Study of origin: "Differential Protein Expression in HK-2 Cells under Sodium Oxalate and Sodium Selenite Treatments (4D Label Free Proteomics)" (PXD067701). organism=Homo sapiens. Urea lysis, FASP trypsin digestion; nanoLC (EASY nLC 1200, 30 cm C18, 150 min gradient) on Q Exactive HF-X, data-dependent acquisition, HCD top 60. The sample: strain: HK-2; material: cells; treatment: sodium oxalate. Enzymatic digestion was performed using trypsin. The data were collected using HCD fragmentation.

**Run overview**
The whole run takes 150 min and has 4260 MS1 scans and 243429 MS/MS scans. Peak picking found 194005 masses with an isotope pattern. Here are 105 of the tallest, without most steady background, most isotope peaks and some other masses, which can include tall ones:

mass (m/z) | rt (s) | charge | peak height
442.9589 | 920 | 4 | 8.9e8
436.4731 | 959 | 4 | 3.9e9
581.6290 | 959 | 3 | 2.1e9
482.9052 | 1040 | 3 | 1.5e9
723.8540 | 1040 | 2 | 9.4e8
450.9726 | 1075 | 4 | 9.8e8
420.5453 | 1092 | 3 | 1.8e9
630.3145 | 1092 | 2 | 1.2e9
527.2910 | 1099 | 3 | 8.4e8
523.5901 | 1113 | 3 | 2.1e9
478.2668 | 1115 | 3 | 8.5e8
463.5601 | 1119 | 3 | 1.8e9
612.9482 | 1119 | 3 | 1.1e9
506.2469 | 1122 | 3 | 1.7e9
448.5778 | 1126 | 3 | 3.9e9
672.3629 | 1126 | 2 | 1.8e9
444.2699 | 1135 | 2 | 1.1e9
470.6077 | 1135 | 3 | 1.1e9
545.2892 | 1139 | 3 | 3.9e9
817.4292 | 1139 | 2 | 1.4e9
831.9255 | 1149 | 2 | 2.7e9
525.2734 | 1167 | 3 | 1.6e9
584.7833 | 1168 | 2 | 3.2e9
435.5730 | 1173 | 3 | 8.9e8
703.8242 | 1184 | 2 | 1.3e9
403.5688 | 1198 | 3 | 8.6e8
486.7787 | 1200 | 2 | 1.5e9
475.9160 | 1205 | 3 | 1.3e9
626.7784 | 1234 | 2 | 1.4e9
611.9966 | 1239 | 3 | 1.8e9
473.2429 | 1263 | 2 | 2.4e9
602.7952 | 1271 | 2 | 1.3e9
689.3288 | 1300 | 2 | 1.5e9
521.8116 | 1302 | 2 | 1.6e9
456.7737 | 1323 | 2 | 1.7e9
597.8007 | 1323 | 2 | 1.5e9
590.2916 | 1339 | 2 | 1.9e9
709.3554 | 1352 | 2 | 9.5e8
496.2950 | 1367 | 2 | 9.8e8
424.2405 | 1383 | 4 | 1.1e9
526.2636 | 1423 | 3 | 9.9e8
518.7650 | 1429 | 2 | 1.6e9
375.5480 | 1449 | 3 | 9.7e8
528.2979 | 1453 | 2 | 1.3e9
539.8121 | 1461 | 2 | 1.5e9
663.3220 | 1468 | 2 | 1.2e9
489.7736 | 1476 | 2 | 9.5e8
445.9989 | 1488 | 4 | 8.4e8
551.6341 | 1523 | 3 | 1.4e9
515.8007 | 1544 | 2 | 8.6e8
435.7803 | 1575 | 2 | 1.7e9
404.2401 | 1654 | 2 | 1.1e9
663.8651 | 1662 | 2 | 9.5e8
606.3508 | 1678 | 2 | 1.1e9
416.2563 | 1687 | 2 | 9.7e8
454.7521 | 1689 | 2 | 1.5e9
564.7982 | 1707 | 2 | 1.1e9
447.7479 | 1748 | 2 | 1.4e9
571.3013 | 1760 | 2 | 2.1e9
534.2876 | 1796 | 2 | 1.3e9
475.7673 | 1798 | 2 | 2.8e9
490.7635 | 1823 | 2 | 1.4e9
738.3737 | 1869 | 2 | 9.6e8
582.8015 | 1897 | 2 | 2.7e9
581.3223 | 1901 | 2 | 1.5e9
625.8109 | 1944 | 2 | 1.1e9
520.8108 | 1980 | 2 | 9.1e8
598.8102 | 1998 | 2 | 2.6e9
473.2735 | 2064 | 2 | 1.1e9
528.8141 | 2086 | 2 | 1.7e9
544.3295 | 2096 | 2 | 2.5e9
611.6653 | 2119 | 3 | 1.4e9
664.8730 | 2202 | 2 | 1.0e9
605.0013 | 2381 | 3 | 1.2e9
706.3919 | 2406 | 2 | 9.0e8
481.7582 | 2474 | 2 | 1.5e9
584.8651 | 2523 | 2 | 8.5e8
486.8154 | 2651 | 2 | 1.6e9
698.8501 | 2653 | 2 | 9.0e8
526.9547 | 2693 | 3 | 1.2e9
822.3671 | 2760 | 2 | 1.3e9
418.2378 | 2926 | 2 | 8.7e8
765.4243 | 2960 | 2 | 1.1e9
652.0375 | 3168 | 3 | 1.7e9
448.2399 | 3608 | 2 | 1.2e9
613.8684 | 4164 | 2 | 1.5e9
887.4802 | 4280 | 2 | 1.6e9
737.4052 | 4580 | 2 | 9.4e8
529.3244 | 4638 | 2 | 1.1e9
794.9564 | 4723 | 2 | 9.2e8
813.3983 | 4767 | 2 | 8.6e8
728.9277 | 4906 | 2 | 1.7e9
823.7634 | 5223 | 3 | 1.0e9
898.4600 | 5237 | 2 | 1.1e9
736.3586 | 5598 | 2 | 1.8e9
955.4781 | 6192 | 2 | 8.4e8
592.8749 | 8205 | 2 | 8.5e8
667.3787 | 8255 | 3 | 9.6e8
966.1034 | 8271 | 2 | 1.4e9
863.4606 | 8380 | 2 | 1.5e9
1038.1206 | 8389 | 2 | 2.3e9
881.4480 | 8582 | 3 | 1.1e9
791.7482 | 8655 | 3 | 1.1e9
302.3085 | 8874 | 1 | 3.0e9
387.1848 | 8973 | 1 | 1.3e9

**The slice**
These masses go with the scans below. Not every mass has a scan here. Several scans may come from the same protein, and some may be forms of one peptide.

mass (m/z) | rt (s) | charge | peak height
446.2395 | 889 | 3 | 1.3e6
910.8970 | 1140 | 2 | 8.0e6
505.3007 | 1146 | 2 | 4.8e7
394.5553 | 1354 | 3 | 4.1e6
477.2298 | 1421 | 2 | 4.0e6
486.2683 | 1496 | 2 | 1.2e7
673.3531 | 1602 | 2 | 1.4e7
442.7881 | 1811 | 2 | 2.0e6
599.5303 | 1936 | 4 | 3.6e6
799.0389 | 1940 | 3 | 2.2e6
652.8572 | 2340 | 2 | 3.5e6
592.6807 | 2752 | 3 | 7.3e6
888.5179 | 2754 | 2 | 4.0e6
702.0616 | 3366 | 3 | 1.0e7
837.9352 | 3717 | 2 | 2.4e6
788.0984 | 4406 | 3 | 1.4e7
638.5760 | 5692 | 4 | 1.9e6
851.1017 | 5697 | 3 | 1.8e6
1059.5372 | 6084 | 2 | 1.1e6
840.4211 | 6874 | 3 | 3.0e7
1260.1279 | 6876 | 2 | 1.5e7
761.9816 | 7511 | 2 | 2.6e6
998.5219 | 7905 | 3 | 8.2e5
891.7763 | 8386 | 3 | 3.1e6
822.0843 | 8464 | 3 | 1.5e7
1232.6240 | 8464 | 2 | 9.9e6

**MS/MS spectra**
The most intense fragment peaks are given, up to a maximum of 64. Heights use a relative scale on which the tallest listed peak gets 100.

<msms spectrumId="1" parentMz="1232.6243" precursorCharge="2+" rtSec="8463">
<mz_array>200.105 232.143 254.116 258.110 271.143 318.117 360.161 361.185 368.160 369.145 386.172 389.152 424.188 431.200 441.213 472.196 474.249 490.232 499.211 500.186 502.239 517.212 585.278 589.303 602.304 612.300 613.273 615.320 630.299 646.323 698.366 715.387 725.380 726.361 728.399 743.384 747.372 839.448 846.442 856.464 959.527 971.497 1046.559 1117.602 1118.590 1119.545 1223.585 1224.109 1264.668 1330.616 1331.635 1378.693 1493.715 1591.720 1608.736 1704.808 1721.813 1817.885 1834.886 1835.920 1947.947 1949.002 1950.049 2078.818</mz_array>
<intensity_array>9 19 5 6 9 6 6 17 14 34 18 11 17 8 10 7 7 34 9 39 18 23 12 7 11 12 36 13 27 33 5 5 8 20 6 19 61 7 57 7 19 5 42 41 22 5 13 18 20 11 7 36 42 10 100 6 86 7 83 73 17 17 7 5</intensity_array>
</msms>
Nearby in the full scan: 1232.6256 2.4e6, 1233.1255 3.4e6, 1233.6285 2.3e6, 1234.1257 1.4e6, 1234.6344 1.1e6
Assignment: QAADMILLDDNFASIVTGVEEGR - almost certain, 99%
Explained peaks: 747.372 is y7 | 846.442 is y8 | 1046.559 is y10 | 1117.602 is y11 | 500.186 is b5-17 | 613.273 is b6-17 | 490.232 is y4 | 369.145 is b4-17 | 646.323 is y6 | 630.299 is b6 | 517.212 is b5 | 726.361 is b7-17 | 1264.668 is y12 | 232.143 is y2 | 959.527 is y9 | 743.384 is b7 | 386.172 is b4 | 1224.109 is parent-17^2 | 361.185 is y3 | 368.160 is b4-18 | 389.152 is int(AADM) | 602.304 is a6 | 1330.616 is b12-17 | 200.105 is b2 | 271.143 is b3 | 725.380 is b7-18 | 431.200 is int(ADMI) | 856.464 is b8 | 589.303 is y5 | 839.448 is b8-17 | 318.117 is int(ADM) | 360.161 is int(DMI) | 258.110 is int(AAD) | 715.387 is a7 | 971.497 is b9 | 254.116 is b3-17

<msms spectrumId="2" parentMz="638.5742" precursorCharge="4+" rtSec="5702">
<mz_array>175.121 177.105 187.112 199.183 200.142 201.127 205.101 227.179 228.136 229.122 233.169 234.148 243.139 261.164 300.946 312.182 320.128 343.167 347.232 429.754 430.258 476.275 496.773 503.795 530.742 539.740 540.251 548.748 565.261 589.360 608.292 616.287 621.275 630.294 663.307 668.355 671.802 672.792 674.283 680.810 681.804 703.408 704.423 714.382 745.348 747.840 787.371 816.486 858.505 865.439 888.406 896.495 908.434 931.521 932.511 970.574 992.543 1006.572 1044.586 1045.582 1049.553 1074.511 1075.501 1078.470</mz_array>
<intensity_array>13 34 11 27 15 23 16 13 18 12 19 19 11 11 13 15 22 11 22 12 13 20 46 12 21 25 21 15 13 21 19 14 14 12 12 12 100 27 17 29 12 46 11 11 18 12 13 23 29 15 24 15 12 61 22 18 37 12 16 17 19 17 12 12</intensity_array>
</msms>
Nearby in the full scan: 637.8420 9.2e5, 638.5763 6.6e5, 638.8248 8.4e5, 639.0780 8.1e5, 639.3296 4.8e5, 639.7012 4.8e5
Assignment: NLQHHDYSTYTFLDLNLELSK - almost certain, 99%
Explained peaks: 671.802 is b11-18^2 | 931.521 is y8 | 703.408 is y6 | 680.810 is b11^2 | 539.740 is b9-18^2 | 816.486 is y7 | 347.232 is y3 | 589.360 is y5 | 476.275 is y4 | 234.148 is y2 | 228.136 is b2 | 745.348 is b6 | 1045.582 is y9 M+1 | 1044.586 is y9 | 548.748 is b9^2 | 200.142 is a2 | 621.275 is b10-18^2 | 1078.470 is b9-18 | 343.167 is int(DLN)

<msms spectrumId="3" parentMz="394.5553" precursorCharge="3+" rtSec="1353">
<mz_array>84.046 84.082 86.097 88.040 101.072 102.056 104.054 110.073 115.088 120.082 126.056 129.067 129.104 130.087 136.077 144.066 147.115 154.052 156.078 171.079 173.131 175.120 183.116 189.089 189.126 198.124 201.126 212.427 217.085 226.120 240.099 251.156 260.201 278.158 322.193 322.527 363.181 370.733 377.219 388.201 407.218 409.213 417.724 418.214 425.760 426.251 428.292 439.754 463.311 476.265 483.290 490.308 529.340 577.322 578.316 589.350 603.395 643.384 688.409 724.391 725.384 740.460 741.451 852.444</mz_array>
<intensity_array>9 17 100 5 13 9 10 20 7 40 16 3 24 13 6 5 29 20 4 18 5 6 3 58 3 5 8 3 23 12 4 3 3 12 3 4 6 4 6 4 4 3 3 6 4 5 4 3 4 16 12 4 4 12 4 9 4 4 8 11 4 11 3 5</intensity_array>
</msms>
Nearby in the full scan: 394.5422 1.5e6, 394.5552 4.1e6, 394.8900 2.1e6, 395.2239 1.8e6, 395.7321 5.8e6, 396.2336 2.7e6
Assignment: SEPQHLLVMK - almost certain, 99%
Explained peaks: 86.097 is imm(L/I) | 189.089 is a2 | 147.115 is y1 | 129.104 is y1-18 | 217.085 is b2 | 110.073 is imm(H) | 84.082 is imm(K-17) | 476.265 is int(PQHL) | 130.087 is y1-17 | 101.072 is imm(Q) | 226.120 is int(PQ) | 483.290 is y8^2 | 278.158 is y2 | 740.460 is y6 | 104.054 is imm(M) | 589.350 is int(PQHLL) | 102.056 is imm(E) | 84.046 is imm(E-18) | 363.181 is int(PQH) | 426.251 is y7-17^2 | 198.124 is int(PQ-28) | 603.395 is y5 | 490.308 is y4 | 370.733 is y6^2 | 322.527 is y8^3 | 463.311 is int(HLLV) | 251.156 is int(HL)

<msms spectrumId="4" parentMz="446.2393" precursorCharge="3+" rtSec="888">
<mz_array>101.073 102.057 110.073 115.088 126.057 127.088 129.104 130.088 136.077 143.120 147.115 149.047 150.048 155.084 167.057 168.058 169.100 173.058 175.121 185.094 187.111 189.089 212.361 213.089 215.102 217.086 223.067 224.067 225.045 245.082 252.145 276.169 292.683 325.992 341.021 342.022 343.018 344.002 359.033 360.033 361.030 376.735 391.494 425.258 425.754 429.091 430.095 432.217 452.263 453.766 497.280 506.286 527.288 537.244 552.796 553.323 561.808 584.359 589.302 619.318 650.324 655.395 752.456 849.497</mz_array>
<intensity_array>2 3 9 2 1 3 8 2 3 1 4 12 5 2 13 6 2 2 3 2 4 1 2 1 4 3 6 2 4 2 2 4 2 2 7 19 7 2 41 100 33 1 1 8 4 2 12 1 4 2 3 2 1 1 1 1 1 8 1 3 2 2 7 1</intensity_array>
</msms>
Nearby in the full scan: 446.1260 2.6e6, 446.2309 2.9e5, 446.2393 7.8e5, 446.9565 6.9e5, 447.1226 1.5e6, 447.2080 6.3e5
Assignment: VDESGPPAPSKPR - highly likely, 90%
Explained peaks: 584.359 is y5 | 425.258 is y8^2 | 752.456 is y7 | 215.102 is b2 | 187.111 is a2 | 175.121 is y1 | 497.280 is y10^2 | 102.057 is imm(E) | 619.318 is y12^2 | 292.683 is y5^2 | 655.395 is y6 | 453.766 is y9^2 | 849.497 is y8 | 376.735 is y7^2 | 561.808 is y11^2 | 552.796 is y11-18^2

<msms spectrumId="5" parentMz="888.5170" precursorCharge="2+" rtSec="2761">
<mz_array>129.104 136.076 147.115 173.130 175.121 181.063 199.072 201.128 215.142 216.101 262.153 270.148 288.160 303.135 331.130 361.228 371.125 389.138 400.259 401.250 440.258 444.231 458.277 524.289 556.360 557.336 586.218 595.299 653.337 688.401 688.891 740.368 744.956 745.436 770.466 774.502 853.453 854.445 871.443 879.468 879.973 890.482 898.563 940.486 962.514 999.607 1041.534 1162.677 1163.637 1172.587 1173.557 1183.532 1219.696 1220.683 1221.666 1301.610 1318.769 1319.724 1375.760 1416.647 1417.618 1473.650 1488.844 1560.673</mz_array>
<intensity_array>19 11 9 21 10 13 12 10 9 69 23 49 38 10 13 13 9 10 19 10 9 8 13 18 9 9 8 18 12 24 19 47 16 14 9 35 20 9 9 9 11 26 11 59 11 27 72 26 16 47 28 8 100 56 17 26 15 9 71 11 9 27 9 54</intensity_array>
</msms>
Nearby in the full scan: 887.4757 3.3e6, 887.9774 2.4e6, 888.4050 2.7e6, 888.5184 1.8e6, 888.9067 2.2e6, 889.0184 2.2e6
Assignment: SSLIGVGYTQTLRPGVK - almost certain, 99%
Explained peaks: 1219.696 is y11 | 1220.683 is b12 | 270.148 is b3-18 | 288.160 is b3 | 999.607 is y9 | 1162.677 is y10 | 688.401 is y13^2 | 129.104 is y1-18 | 400.259 is y4 | 688.891 is b13^2 | 1318.769 is y12 | 898.563 is y8 | 136.076 is imm(Y) | 401.250 is b4 | 147.115 is y1 | 556.360 is y5 | 1488.844 is y14 | 440.258 is b5-18 | 557.336 is b6

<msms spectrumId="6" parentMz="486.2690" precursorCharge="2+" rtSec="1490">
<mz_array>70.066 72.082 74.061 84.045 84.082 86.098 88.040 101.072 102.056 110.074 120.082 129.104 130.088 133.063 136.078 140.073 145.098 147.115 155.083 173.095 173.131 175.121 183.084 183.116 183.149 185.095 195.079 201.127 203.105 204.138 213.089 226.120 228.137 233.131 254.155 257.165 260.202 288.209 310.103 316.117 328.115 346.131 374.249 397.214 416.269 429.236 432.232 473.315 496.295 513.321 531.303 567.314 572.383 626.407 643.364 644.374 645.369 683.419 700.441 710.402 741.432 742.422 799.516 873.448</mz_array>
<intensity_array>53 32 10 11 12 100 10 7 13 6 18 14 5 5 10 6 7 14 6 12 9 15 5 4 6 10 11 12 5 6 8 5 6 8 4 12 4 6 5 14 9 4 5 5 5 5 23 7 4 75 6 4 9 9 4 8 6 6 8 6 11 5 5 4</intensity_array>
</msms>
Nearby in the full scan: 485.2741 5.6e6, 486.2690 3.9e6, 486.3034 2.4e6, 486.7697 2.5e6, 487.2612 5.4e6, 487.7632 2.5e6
Assignment: ETDLPQIR - almost certain, 99%
Explained peaks: 86.098 is imm(L/I) | 513.321 is y4 | 70.066 is imm(P) | 175.121 is y1 | 102.056 is a1 | 257.165 is y4^2 | 84.045 is imm(E-18) | 741.432 is y6 | 88.040 is imm(D) | 74.061 is imm(T) | 626.407 is y5 | 328.115 is b3-18 | 213.089 is b2-18 | 101.072 is imm(Q) | 288.209 is y2 | 203.105 is a2 | 416.269 is y3 | 226.120 is int(PQ) | 346.131 is b3 | 496.295 is y4-17

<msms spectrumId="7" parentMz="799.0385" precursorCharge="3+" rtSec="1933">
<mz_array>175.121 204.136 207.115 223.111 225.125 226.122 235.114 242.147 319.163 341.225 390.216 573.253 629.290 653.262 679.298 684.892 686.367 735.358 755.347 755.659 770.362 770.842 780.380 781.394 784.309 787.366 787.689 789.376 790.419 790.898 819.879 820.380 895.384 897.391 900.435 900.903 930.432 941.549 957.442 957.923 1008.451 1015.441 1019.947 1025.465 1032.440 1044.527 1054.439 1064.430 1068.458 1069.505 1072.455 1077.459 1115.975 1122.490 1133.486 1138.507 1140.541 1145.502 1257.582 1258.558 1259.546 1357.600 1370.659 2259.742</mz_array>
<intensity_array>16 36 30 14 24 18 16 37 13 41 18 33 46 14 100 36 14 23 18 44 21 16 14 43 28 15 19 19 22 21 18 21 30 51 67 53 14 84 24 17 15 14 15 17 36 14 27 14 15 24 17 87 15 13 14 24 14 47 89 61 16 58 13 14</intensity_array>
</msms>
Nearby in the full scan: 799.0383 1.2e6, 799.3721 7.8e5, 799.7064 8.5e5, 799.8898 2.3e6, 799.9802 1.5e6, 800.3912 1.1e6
Assignment: LQN[+0.9840]GDLDHMIPQHC[+57.0215]SSELDGK - almost certain, 98%
Explained peaks: 1077.459 is y19^2 | 629.290 is y11^2 | 242.147 is b2 | 204.136 is y2 | 1032.440 is y9 | 895.384 is y8 | 225.125 is b2-17 | 1138.507 is b10 | 735.358 is y7 | 820.380 is y14^2 M+1 | 819.879 is y14^2 | 1019.947 is y18^2 | 1068.458 is y19-18^2 | 1115.975 is b20-18^2 | 1370.659 is y12 | 319.163 is y3

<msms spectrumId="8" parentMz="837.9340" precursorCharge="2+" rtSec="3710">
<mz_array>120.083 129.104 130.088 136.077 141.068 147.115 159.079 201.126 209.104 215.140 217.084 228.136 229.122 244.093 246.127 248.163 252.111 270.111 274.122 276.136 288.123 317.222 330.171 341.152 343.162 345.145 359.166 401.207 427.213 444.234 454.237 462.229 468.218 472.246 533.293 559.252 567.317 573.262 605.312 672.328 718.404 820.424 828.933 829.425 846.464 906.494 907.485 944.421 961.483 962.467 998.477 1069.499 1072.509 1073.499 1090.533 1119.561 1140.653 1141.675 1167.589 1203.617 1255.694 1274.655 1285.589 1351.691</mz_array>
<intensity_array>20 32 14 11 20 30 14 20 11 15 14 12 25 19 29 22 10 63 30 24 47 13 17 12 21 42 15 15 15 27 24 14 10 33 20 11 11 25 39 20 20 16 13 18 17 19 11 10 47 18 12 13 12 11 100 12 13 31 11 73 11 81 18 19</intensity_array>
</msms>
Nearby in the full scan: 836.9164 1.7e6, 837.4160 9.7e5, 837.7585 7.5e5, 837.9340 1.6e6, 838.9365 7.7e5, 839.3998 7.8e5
Assignment: GTEIAIEDQIC[+57.0215]QGLK - almost certain, 99%
Explained peaks: 1090.533 is y9 | 1274.655 is y11 | 1203.617 is y10 | 270.111 is b3-18 | 288.123 is b3 | 961.483 is y8 | 605.312 is y5 | 472.246 is b5 | 129.104 is y1-18 | 147.115 is y1 | 454.237 is b5-18 | 141.068 is b2-18 | 718.404 is y6 | 829.425 is parent-17^2 | 846.464 is y7 | 401.207 is b4 | 130.088 is y1-17 | 159.079 is b2 | 317.222 is y3 | 828.933 is parent-18^2 | 1072.509 is y9-18 | 1073.499 is y9-17 | 567.317 is b6-18

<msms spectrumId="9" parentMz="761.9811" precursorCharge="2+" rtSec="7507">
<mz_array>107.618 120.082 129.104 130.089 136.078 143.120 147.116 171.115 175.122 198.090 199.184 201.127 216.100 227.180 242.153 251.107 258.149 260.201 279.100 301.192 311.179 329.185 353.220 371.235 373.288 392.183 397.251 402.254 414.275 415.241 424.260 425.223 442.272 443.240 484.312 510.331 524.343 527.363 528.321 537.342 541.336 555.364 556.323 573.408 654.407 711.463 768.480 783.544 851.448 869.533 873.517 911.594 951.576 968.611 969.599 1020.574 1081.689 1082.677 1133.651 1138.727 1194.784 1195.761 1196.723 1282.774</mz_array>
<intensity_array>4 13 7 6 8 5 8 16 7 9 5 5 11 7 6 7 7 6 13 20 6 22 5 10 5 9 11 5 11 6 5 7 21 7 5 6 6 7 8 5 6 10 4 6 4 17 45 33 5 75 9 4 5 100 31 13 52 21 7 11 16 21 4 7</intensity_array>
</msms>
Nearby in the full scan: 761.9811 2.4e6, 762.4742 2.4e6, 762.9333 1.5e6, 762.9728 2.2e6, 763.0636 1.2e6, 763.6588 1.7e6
Assignment: ASGLLLVTGPLVLNR - almost certain, 99%
Explained peaks: 968.611 is y9 | 869.533 is y8 | 1081.689 is y10 | 768.480 is y7 | 329.185 is b4 | 442.272 is b5 | 301.192 is a4 | 711.463 is y6 | 1194.784 is y11 | 414.275 is a5 | 216.100 is b3 | 371.235 is int(SGLL) | 555.364 is b6 | 198.090 is b3-18 | 175.122 is y1 | 258.149 is int(SGL) | 527.363 is a6 | 311.179 is b4-18 | 541.336 is y10^2 | 537.342 is b6-18 | 424.260 is b5-18 | 402.254 is y3 | 951.576 is y9-17

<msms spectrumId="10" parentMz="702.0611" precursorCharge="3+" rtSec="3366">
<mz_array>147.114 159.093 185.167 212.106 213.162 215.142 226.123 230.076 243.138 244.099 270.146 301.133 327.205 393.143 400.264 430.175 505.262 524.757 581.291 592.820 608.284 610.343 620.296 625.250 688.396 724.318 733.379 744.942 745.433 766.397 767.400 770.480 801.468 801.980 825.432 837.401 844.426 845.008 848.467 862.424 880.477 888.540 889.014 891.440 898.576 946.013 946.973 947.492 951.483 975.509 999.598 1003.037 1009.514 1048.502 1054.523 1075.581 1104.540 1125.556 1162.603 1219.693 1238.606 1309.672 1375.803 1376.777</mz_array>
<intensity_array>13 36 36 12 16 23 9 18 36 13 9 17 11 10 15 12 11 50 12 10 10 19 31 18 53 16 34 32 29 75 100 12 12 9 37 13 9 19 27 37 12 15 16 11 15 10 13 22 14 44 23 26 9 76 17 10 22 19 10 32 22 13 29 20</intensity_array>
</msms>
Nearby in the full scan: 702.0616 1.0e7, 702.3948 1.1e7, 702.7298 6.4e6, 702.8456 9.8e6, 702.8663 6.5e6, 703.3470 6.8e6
Assignment: VNN[+0.9840]SSLIGVGYTQTLRPGVK - about even, 40%; VN[+0.9840]NSSLIGVGYTQTLRPGVK - less likely, 35%
Localization is not certain.
Explained peaks, assuming the first: 688.396 is y13^2 | 1219.693 is y11 | 744.942 is y14^2 | 1003.037 is y19^2 | 999.598 is y9 | 610.343 is y11^2 | 147.114 is y1 | 801.468 is y15^2 | 770.480 is y7 | 946.013 is y18^2 | 844.426 is b16-17^2

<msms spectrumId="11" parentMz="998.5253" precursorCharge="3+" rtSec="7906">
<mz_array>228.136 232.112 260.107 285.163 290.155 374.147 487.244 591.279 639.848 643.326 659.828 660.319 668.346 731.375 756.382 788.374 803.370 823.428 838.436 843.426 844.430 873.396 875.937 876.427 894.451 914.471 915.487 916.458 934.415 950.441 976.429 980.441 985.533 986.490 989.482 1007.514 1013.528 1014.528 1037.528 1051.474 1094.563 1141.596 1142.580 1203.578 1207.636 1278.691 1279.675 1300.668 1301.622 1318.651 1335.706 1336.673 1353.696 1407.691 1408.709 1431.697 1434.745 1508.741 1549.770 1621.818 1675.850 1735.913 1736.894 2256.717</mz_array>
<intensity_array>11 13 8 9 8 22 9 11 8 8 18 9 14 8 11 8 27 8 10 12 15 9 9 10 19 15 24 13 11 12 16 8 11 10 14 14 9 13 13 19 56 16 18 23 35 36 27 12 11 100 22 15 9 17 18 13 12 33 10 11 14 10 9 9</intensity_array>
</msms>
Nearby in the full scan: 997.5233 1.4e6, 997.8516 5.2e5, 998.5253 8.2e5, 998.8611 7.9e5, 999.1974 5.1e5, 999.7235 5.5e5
Assignment: VLSVSHEADVGLAGVQLPGLTFPDSVDDR - highly likely, 90%
Explained peaks: 1318.651 is y12 | 1094.563 is b11 | 1278.691 is b13 | 1207.636 is b12 | 915.487 is b19^2 | 1203.578 is y11-18 | 1335.706 is b14 | 1051.474 is y9 | 659.828 is y12^2 | 668.346 is b14^2 | 1037.528 is b10 | 1431.697 is y13 | 1434.745 is b15 | 591.279 is y5 | 1301.622 is y12-17 | 228.136 is int(VQ) | 639.848 is b13^2 | 823.428 is b8

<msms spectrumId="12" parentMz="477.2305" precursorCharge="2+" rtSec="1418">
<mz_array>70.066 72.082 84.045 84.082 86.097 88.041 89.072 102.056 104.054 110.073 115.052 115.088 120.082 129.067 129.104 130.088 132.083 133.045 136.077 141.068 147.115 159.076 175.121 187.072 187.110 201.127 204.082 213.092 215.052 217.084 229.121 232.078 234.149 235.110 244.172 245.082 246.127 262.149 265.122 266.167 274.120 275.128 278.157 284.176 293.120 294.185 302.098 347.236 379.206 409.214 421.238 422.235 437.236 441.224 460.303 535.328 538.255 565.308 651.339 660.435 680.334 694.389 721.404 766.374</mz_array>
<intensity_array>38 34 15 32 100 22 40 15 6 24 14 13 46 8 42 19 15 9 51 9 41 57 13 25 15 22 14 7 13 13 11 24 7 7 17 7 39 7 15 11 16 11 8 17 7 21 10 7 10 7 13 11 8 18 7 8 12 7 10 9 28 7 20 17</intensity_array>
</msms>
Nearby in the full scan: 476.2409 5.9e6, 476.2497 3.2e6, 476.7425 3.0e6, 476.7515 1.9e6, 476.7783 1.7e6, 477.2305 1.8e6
Assignment: SWDSVTMK - more likely than not, 75%
Explained peaks: 129.104 is y1-18 | 147.115 is y1 | 246.127 is a2 | 72.082 is imm(V) | 84.082 is imm(K-17) | 680.334 is y6 | 88.041 is imm(D) | 130.088 is y1-17 | 274.120 is b2 | 379.206 is y3 | 278.157 is y2 | 565.308 is y5 | 104.054 is imm(M)

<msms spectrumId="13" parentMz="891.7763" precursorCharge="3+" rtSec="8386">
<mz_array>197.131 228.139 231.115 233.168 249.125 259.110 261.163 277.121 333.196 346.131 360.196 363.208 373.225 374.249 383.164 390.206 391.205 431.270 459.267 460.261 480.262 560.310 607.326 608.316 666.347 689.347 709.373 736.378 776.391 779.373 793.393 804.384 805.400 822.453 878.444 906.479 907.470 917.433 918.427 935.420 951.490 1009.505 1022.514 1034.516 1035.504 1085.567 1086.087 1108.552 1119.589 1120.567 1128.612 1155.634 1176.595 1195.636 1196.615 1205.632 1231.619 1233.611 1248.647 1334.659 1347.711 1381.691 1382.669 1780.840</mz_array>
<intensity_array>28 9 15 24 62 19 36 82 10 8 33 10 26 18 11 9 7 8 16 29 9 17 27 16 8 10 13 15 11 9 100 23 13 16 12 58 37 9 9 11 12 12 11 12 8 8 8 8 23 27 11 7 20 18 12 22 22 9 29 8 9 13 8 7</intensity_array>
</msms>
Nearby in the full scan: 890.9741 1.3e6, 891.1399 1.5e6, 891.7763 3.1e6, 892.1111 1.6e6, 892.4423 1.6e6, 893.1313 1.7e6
Assignment: FLIMAAEMEQSSGTGPAELTQFWK selected as M+1 - almost certain, 98%
Explained peaks: 261.163 is b2 | 233.168 is a2 | 1119.589 is y9 | 1176.595 is y10 | 374.249 is b3 | 608.316 is y4 | 822.453 is y6 | 709.373 is y5 | 951.490 is y7 | 1022.514 is y8 | 776.391 is b7 | 333.196 is y2 | 480.262 is y3 | 1334.659 is y12

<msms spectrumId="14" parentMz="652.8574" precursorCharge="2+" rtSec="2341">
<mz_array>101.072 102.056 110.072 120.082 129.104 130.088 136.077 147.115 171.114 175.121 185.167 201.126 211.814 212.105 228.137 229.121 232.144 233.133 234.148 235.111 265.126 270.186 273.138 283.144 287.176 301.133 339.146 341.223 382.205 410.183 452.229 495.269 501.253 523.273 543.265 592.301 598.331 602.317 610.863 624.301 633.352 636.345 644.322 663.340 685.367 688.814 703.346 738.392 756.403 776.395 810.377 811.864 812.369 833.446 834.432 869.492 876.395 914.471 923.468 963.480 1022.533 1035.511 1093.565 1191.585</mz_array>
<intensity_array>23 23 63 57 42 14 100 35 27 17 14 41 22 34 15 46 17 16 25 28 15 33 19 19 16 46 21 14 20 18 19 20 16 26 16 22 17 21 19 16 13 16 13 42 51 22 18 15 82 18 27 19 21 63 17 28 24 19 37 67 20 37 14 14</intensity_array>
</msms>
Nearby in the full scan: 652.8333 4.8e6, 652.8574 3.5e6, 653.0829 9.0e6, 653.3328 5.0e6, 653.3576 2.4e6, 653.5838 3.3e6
Assignment: IGVAMGIAGSDVSK - almost certain, 99%
Explained peaks: 833.446 is y9 | 663.340 is y7 | 129.104 is y1-18 | 147.115 is y1 | 270.186 is b3 | 171.114 is b2 | 234.148 is y2 | 592.301 is y6 | 341.223 is b4 | 130.088 is y1-17

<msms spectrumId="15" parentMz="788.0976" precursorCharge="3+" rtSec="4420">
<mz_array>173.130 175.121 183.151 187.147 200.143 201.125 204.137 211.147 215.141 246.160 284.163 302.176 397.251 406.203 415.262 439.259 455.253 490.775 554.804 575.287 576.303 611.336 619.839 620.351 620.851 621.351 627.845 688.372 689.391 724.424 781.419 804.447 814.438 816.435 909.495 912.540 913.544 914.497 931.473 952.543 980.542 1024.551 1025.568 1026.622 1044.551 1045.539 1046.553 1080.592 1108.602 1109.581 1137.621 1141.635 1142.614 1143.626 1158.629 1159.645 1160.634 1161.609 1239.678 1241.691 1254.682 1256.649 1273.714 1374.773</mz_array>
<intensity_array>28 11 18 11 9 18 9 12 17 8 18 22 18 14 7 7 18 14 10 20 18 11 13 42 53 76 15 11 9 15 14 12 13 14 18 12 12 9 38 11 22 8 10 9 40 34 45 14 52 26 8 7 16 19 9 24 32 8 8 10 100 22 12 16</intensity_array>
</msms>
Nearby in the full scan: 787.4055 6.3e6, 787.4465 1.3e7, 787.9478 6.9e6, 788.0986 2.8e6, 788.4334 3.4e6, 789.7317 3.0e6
Assignment: VGRPSNIGQAQPIIDQLAEEAR - almost certain, 99%
Explained peaks: 1254.682 is y11 | 1108.602 is b11 | 1044.551 is y9 | 931.473 is y8 | 980.542 is b10 | 575.287 is y5 | 455.253 is b9^2 | 909.495 is b9 | 627.845 is y11^2 | 724.424 is b7 | 490.775 is b10^2 | 816.435 is y7 | 611.336 is b6 | 952.543 is a10 | 688.372 is y6 | 175.121 is y1 | 554.804 is b11^2 | 246.160 is y2 | 439.259 is int(PIID)

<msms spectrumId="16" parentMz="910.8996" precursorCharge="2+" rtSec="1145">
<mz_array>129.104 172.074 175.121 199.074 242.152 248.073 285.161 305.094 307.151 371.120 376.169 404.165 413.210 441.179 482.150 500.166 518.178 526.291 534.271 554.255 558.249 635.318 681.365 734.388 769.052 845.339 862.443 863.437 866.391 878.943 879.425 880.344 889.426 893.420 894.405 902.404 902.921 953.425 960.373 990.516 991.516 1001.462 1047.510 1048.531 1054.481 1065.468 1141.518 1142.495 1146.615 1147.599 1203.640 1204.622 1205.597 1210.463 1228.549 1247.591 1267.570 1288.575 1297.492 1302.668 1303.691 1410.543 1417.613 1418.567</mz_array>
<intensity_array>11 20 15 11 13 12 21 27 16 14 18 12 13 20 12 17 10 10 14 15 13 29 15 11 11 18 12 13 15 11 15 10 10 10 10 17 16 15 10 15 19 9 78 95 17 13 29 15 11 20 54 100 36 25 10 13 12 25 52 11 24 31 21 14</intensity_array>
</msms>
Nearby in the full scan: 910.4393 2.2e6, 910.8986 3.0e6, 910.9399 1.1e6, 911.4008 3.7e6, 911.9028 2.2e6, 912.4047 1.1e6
Assignment: C[+57.0215]SGVEFSTSGSSNTDTGK - highly likely, 90%
Explained peaks: 1141.518 is y12 | 635.318 is y6 | 305.094 is b3 | 1288.575 is y13 | 1417.613 is y14 | 376.169 is a4 | 1054.481 is y11 | 953.425 is y10 | 866.391 is y9 | 404.165 is b4 | 248.073 is b2 | 129.104 is y1-18

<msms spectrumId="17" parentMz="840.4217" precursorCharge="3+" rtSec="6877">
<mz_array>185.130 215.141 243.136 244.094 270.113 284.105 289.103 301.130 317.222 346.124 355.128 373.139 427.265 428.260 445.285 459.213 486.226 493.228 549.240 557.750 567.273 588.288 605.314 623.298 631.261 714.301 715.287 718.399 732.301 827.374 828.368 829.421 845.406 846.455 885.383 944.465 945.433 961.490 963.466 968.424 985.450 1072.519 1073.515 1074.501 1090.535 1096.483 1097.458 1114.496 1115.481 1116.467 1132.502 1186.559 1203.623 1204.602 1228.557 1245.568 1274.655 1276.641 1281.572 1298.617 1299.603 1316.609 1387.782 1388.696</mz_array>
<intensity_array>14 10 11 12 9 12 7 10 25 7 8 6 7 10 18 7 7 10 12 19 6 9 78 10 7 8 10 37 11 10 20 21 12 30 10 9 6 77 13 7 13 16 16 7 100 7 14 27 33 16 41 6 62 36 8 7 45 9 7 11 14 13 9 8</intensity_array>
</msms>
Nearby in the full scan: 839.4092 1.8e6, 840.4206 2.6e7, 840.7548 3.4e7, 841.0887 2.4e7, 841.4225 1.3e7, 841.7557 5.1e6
Against scan 8, this peptide measures about 844.39 Da heavier. Shared peaks include that scan's y3, y5, y6, y7, y8, y9, y10 and y11. Shifted by that mass: that scan's b3 to 1132.502 (b10 here), b5 to 1316.609 (b12 here).
Assignment: WNTDNTLGTEIAIEDQIC[+57.0215]QGLK - almost certain, 99%
Explained peaks: 1090.535 is y9 | 605.314 is y5 | 961.490 is y8 | 1203.623 is y10 | 1274.655 is y11 | 1132.502 is b10 | 718.399 is y6 | 1115.481 is b10-17 | 846.455 is y7 | 1114.496 is b10-18 | 317.222 is y3 | 829.421 is y7-17 | 828.368 is b7-17 | 445.285 is y4 | 1073.515 is y9-17 | 1072.519 is y9-18 | 185.130 is int(IA) | 1299.603 is b12-17 | 985.450 is b9-18 | 1316.609 is b12 | 284.105 is b2-17 | 244.094 is int(DQ) | 243.136 is int(EI) | 1298.617 is b12-18 | 732.301 is b6 | 715.287 is b6-17 | 827.374 is b7-18 | 885.383 is b8-17 | 428.260 is y4-17 | 301.130 is b2 | 215.141 is int(TL) | 588.288 is y5-17 | 944.465 is y8-17 | 1228.557 is b11-17 | 714.301 is b6-18 | 355.128 is int(EDQ-18) | 346.124 is int(C[+57.0215]QG) | 486.226 is int(IEDQ) | 1245.568 is b11 | 631.261 is b5 | 373.139 is int(EDQ)

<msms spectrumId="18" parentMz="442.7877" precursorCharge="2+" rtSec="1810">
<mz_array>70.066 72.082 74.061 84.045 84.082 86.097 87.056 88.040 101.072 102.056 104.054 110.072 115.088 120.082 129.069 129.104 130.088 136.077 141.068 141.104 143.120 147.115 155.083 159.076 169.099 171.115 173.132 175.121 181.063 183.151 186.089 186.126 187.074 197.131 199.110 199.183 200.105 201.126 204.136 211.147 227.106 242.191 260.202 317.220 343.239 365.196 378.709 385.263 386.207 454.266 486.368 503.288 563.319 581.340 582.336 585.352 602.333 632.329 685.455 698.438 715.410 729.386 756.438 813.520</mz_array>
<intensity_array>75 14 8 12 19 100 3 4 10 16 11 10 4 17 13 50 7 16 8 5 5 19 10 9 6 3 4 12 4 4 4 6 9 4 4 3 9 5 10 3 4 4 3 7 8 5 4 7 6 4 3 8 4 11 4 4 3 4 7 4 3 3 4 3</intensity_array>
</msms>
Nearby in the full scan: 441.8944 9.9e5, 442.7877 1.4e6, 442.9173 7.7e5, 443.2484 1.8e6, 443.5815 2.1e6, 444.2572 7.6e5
Assignment: AGAAQILLK - more likely than not, 65%
Explained peaks: 86.097 is imm(L/I) | 129.104 is y1-18 | 84.082 is imm(K-17) | 147.115 is y1 | 129.069 is b2 | 84.045 is imm(Q-17) | 101.072 is a2 | 200.105 is b3 | 343.239 is y6^2 | 685.455 is y6 | 130.088 is y1-17 | 242.191 is y2-18 | 813.520 is y8 | 486.368 is y4 | 260.202 is y2

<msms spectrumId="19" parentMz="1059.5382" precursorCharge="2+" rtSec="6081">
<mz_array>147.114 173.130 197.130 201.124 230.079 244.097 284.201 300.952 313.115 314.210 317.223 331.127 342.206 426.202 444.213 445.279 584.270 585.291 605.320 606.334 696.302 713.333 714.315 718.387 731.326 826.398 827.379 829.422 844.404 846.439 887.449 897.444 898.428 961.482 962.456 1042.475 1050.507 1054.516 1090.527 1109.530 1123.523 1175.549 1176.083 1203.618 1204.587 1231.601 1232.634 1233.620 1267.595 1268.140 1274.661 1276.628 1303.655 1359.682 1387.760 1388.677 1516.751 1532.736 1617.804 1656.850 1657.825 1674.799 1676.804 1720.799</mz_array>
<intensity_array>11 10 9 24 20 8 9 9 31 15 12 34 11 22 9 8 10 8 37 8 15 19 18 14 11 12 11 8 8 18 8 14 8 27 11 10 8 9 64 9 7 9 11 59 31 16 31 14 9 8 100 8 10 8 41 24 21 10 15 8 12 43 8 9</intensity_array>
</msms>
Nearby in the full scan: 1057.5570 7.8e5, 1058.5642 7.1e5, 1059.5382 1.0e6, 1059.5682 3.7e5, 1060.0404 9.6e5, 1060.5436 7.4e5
Against scan 17, the neutral mass is about 401.18 Da lighter. Shared peaks include scan 17's y4, y5, y6, y7, y8, y9, y10 and y11. Shifted by that mass: that scan's b5 to 230.079 (b2 here), b6 to 331.127 (b3 here), b10 to 731.326 (b7 here), b11 to 844.404 (b8 here).
Assignment: DNTLGTEIAIEDQIC[+57.0215]QGLK - almost certain, 99%
Explained peaks: 1274.661 is y11 | 1090.527 is y9 | 1203.618 is y10 | 1387.760 is y12 | 605.320 is y5 | 331.127 is b3 | 313.115 is b3-18 | 961.482 is y8 | 426.202 is b4-18 | 1516.751 is y13 | 230.079 is b2 | 846.439 is y7 | 1617.804 is y14 | 897.444 is b9-18 | 718.387 is y6 | 317.223 is y3 | 1657.825 is y15-17 | 826.398 is b8-18 | 731.326 is b7 | 147.114 is y1 | 827.379 is b8-17 | 584.270 is b6-18 | 444.213 is b4 | 445.279 is y4 | 1050.507 is parent-18^2 | 898.428 is b9-17 | 244.097 is int(DQ) | 844.404 is b8 | 829.422 is y7-17 | 1656.850 is y15-18

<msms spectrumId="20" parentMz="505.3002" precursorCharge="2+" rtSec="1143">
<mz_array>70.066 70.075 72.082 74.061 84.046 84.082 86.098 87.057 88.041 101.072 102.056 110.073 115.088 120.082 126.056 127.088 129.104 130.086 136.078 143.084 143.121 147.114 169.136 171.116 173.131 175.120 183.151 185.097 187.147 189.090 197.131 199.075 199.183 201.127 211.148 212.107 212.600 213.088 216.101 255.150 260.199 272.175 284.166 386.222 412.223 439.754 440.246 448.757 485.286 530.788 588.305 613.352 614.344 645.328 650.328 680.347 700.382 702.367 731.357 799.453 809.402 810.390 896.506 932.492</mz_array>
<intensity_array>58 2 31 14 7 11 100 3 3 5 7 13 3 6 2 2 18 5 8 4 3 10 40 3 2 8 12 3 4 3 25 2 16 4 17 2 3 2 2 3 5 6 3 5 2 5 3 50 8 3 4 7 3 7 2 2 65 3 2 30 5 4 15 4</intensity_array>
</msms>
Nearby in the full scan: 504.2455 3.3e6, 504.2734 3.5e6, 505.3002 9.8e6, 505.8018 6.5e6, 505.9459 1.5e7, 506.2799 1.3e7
Assignment: IPVSQVNPR - almost certain, 99%
Explained peaks: 86.098 is imm(L/I) | 700.382 is y6 | 70.066 is imm(P) | 448.757 is y8^2 | 169.136 is int(PV-28) | 72.082 is imm(V) | 799.453 is y7 | 197.131 is int(PV) | 211.148 is b2 | 896.506 is y8 | 183.151 is a2 | 485.286 is y4 | 175.120 is y1 | 84.046 is imm(Q-17) | 613.352 is y5 | 272.175 is y2 | 439.754 is y8-18^2 | 386.222 is y3 | 101.072 is imm(Q) | 284.166 is int(PVS) | 440.246 is y8-17^2 | 255.150 is y2-17 | 87.057 is imm(N) | 216.101 is int(SQ) | 412.223 is int(PVSQ) | 212.107 is int(NP)

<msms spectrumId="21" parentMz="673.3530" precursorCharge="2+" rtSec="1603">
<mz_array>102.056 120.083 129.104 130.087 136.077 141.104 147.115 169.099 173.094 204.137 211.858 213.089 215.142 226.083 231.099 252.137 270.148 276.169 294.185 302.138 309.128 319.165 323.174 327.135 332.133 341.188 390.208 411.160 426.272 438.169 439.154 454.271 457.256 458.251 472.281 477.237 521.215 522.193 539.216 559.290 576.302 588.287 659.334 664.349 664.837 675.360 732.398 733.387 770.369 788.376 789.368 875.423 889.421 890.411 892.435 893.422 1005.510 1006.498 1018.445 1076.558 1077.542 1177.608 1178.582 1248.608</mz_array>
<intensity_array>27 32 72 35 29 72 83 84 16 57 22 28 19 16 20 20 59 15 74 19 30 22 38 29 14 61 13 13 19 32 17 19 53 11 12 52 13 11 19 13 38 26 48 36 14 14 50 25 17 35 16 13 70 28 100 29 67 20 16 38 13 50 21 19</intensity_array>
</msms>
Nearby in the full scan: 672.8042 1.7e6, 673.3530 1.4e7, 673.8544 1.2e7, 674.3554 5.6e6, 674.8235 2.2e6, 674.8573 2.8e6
Assignment: PATALC[+57.0215]GVVSADGK - almost certain, 99%
Explained peaks: 892.435 is y9 | 169.099 is b2 | 147.115 is y1 | 141.104 is a2 | 129.104 is y1-18 | 1005.510 is y10 | 341.188 is b4 | 270.148 is b3 | 204.137 is y2 | 477.237 is y5 | 1177.608 is y12 | 732.398 is y8 | 323.174 is b4-18 | 1076.558 is y11 | 576.302 is y6 | 664.349 is parent-18^2 | 130.087 is y1-17 | 319.165 is y3 | 252.137 is b3-18 | 302.138 is y3-17 | 454.271 is b5 | 173.094 is int(AT) | 664.837 is parent-17^2 | 559.290 is y6-17 | 390.208 is y4

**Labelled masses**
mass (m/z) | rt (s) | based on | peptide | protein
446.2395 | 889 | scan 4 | VDESGPPAPSKPR | PDS5A
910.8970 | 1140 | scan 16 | C[+57.0215]SGVEFSTSGSSNTDTGK | VDAC2
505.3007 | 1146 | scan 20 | IPVSQVNPR | ATP1A1 (or a close relative)
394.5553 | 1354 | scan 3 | SEPQHLLVMK | ATP1A1
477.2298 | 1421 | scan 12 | SWDSVTMK (uncertain) | PUF60, if the peptide is right
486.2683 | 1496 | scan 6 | ETDLPQIR | PDS5A
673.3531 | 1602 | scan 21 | PATALC[+57.0215]GVVSADGK | PDS5A
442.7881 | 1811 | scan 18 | AGAAQILLK (uncertain) | MED17, if the peptide is right
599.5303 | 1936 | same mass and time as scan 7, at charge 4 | LQN[+0.9840]GDLDHMIPQHC[+57.0215]SSELDGK | SLC39A14
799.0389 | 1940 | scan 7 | LQN[+0.9840]GDLDHMIPQHC[+57.0215]SSELDGK | SLC39A14
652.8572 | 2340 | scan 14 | IGVAMGIAGSDVSK | ATP1A1 (or a close relative)
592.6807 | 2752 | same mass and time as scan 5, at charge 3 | SSLIGVGYTQTLRPGVK | VDAC2
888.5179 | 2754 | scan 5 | SSLIGVGYTQTLRPGVK | VDAC2
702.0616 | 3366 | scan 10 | VNN[+0.9840]SSLIGVGYTQTLRPGVK (only a guess) | VDAC2, if the peptide is right
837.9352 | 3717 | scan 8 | GTEIAIEDQIC[+57.0215]QGLK | VDAC2
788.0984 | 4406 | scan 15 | VGRPSNIGQAQPIIDQLAEEAR | PUF60
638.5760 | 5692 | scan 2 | NLQHHDYSTYTFLDLNLELSK | NDUFV3 (or a close relative)
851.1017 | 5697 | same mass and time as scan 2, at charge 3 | NLQHHDYSTYTFLDLNLELSK | NDUFV3 (or a close relative)
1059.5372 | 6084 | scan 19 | DNTLGTEIAIEDQIC[+57.0215]QGLK | VDAC2
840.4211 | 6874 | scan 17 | WNTDNTLGTEIAIEDQIC[+57.0215]QGLK | VDAC2
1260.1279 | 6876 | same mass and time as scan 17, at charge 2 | WNTDNTLGTEIAIEDQIC[+57.0215]QGLK | VDAC2
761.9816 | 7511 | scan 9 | ASGLLLVTGPLVLNR | RPL6
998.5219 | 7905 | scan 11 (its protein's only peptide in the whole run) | VLSVSHEADVGLAGVQLPGLTFPDSVDDR | GCC1 (rests on one peptide)
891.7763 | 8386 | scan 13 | FLIMAAEMEQSSGTGPAELTQFWK selected as M+1 | MOSPD2
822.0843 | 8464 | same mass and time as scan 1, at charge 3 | QAADMILLDDNFASIVTGVEEGR | ATP1A1 (or a close relative)
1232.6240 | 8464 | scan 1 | QAADMILLDDNFASIVTGVEEGR | ATP1A1 (or a close relative)

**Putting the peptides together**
- Scans 1, 3, 14 and 20: 4 peptides of Sodium/potassium-transporting ATPase subunit alpha-1 (ATP1A1, P05023). These scans cover residues 499-508, 650-658 and 730-766 of its 1023 residues. 3 of the peptides could also come from a close relative.
- Scans 4, 6 and 21: 3 peptides of Sister chromatid cohesion protein PDS5 homolog A (PDS5A, Q29RF7). These scans cover residues 9-22, 710-717 and 1257-1269 of its 1337 residues.
- Scans 5, 8, 16, 17 and 19: 5 peptides of Non-selective voltage-gated ion channel VDAC2 (VDAC2, P45880). These scans cover residues 47-64, 86-107 and 251-267 of its 294 residues. Scan 10 may belong here too.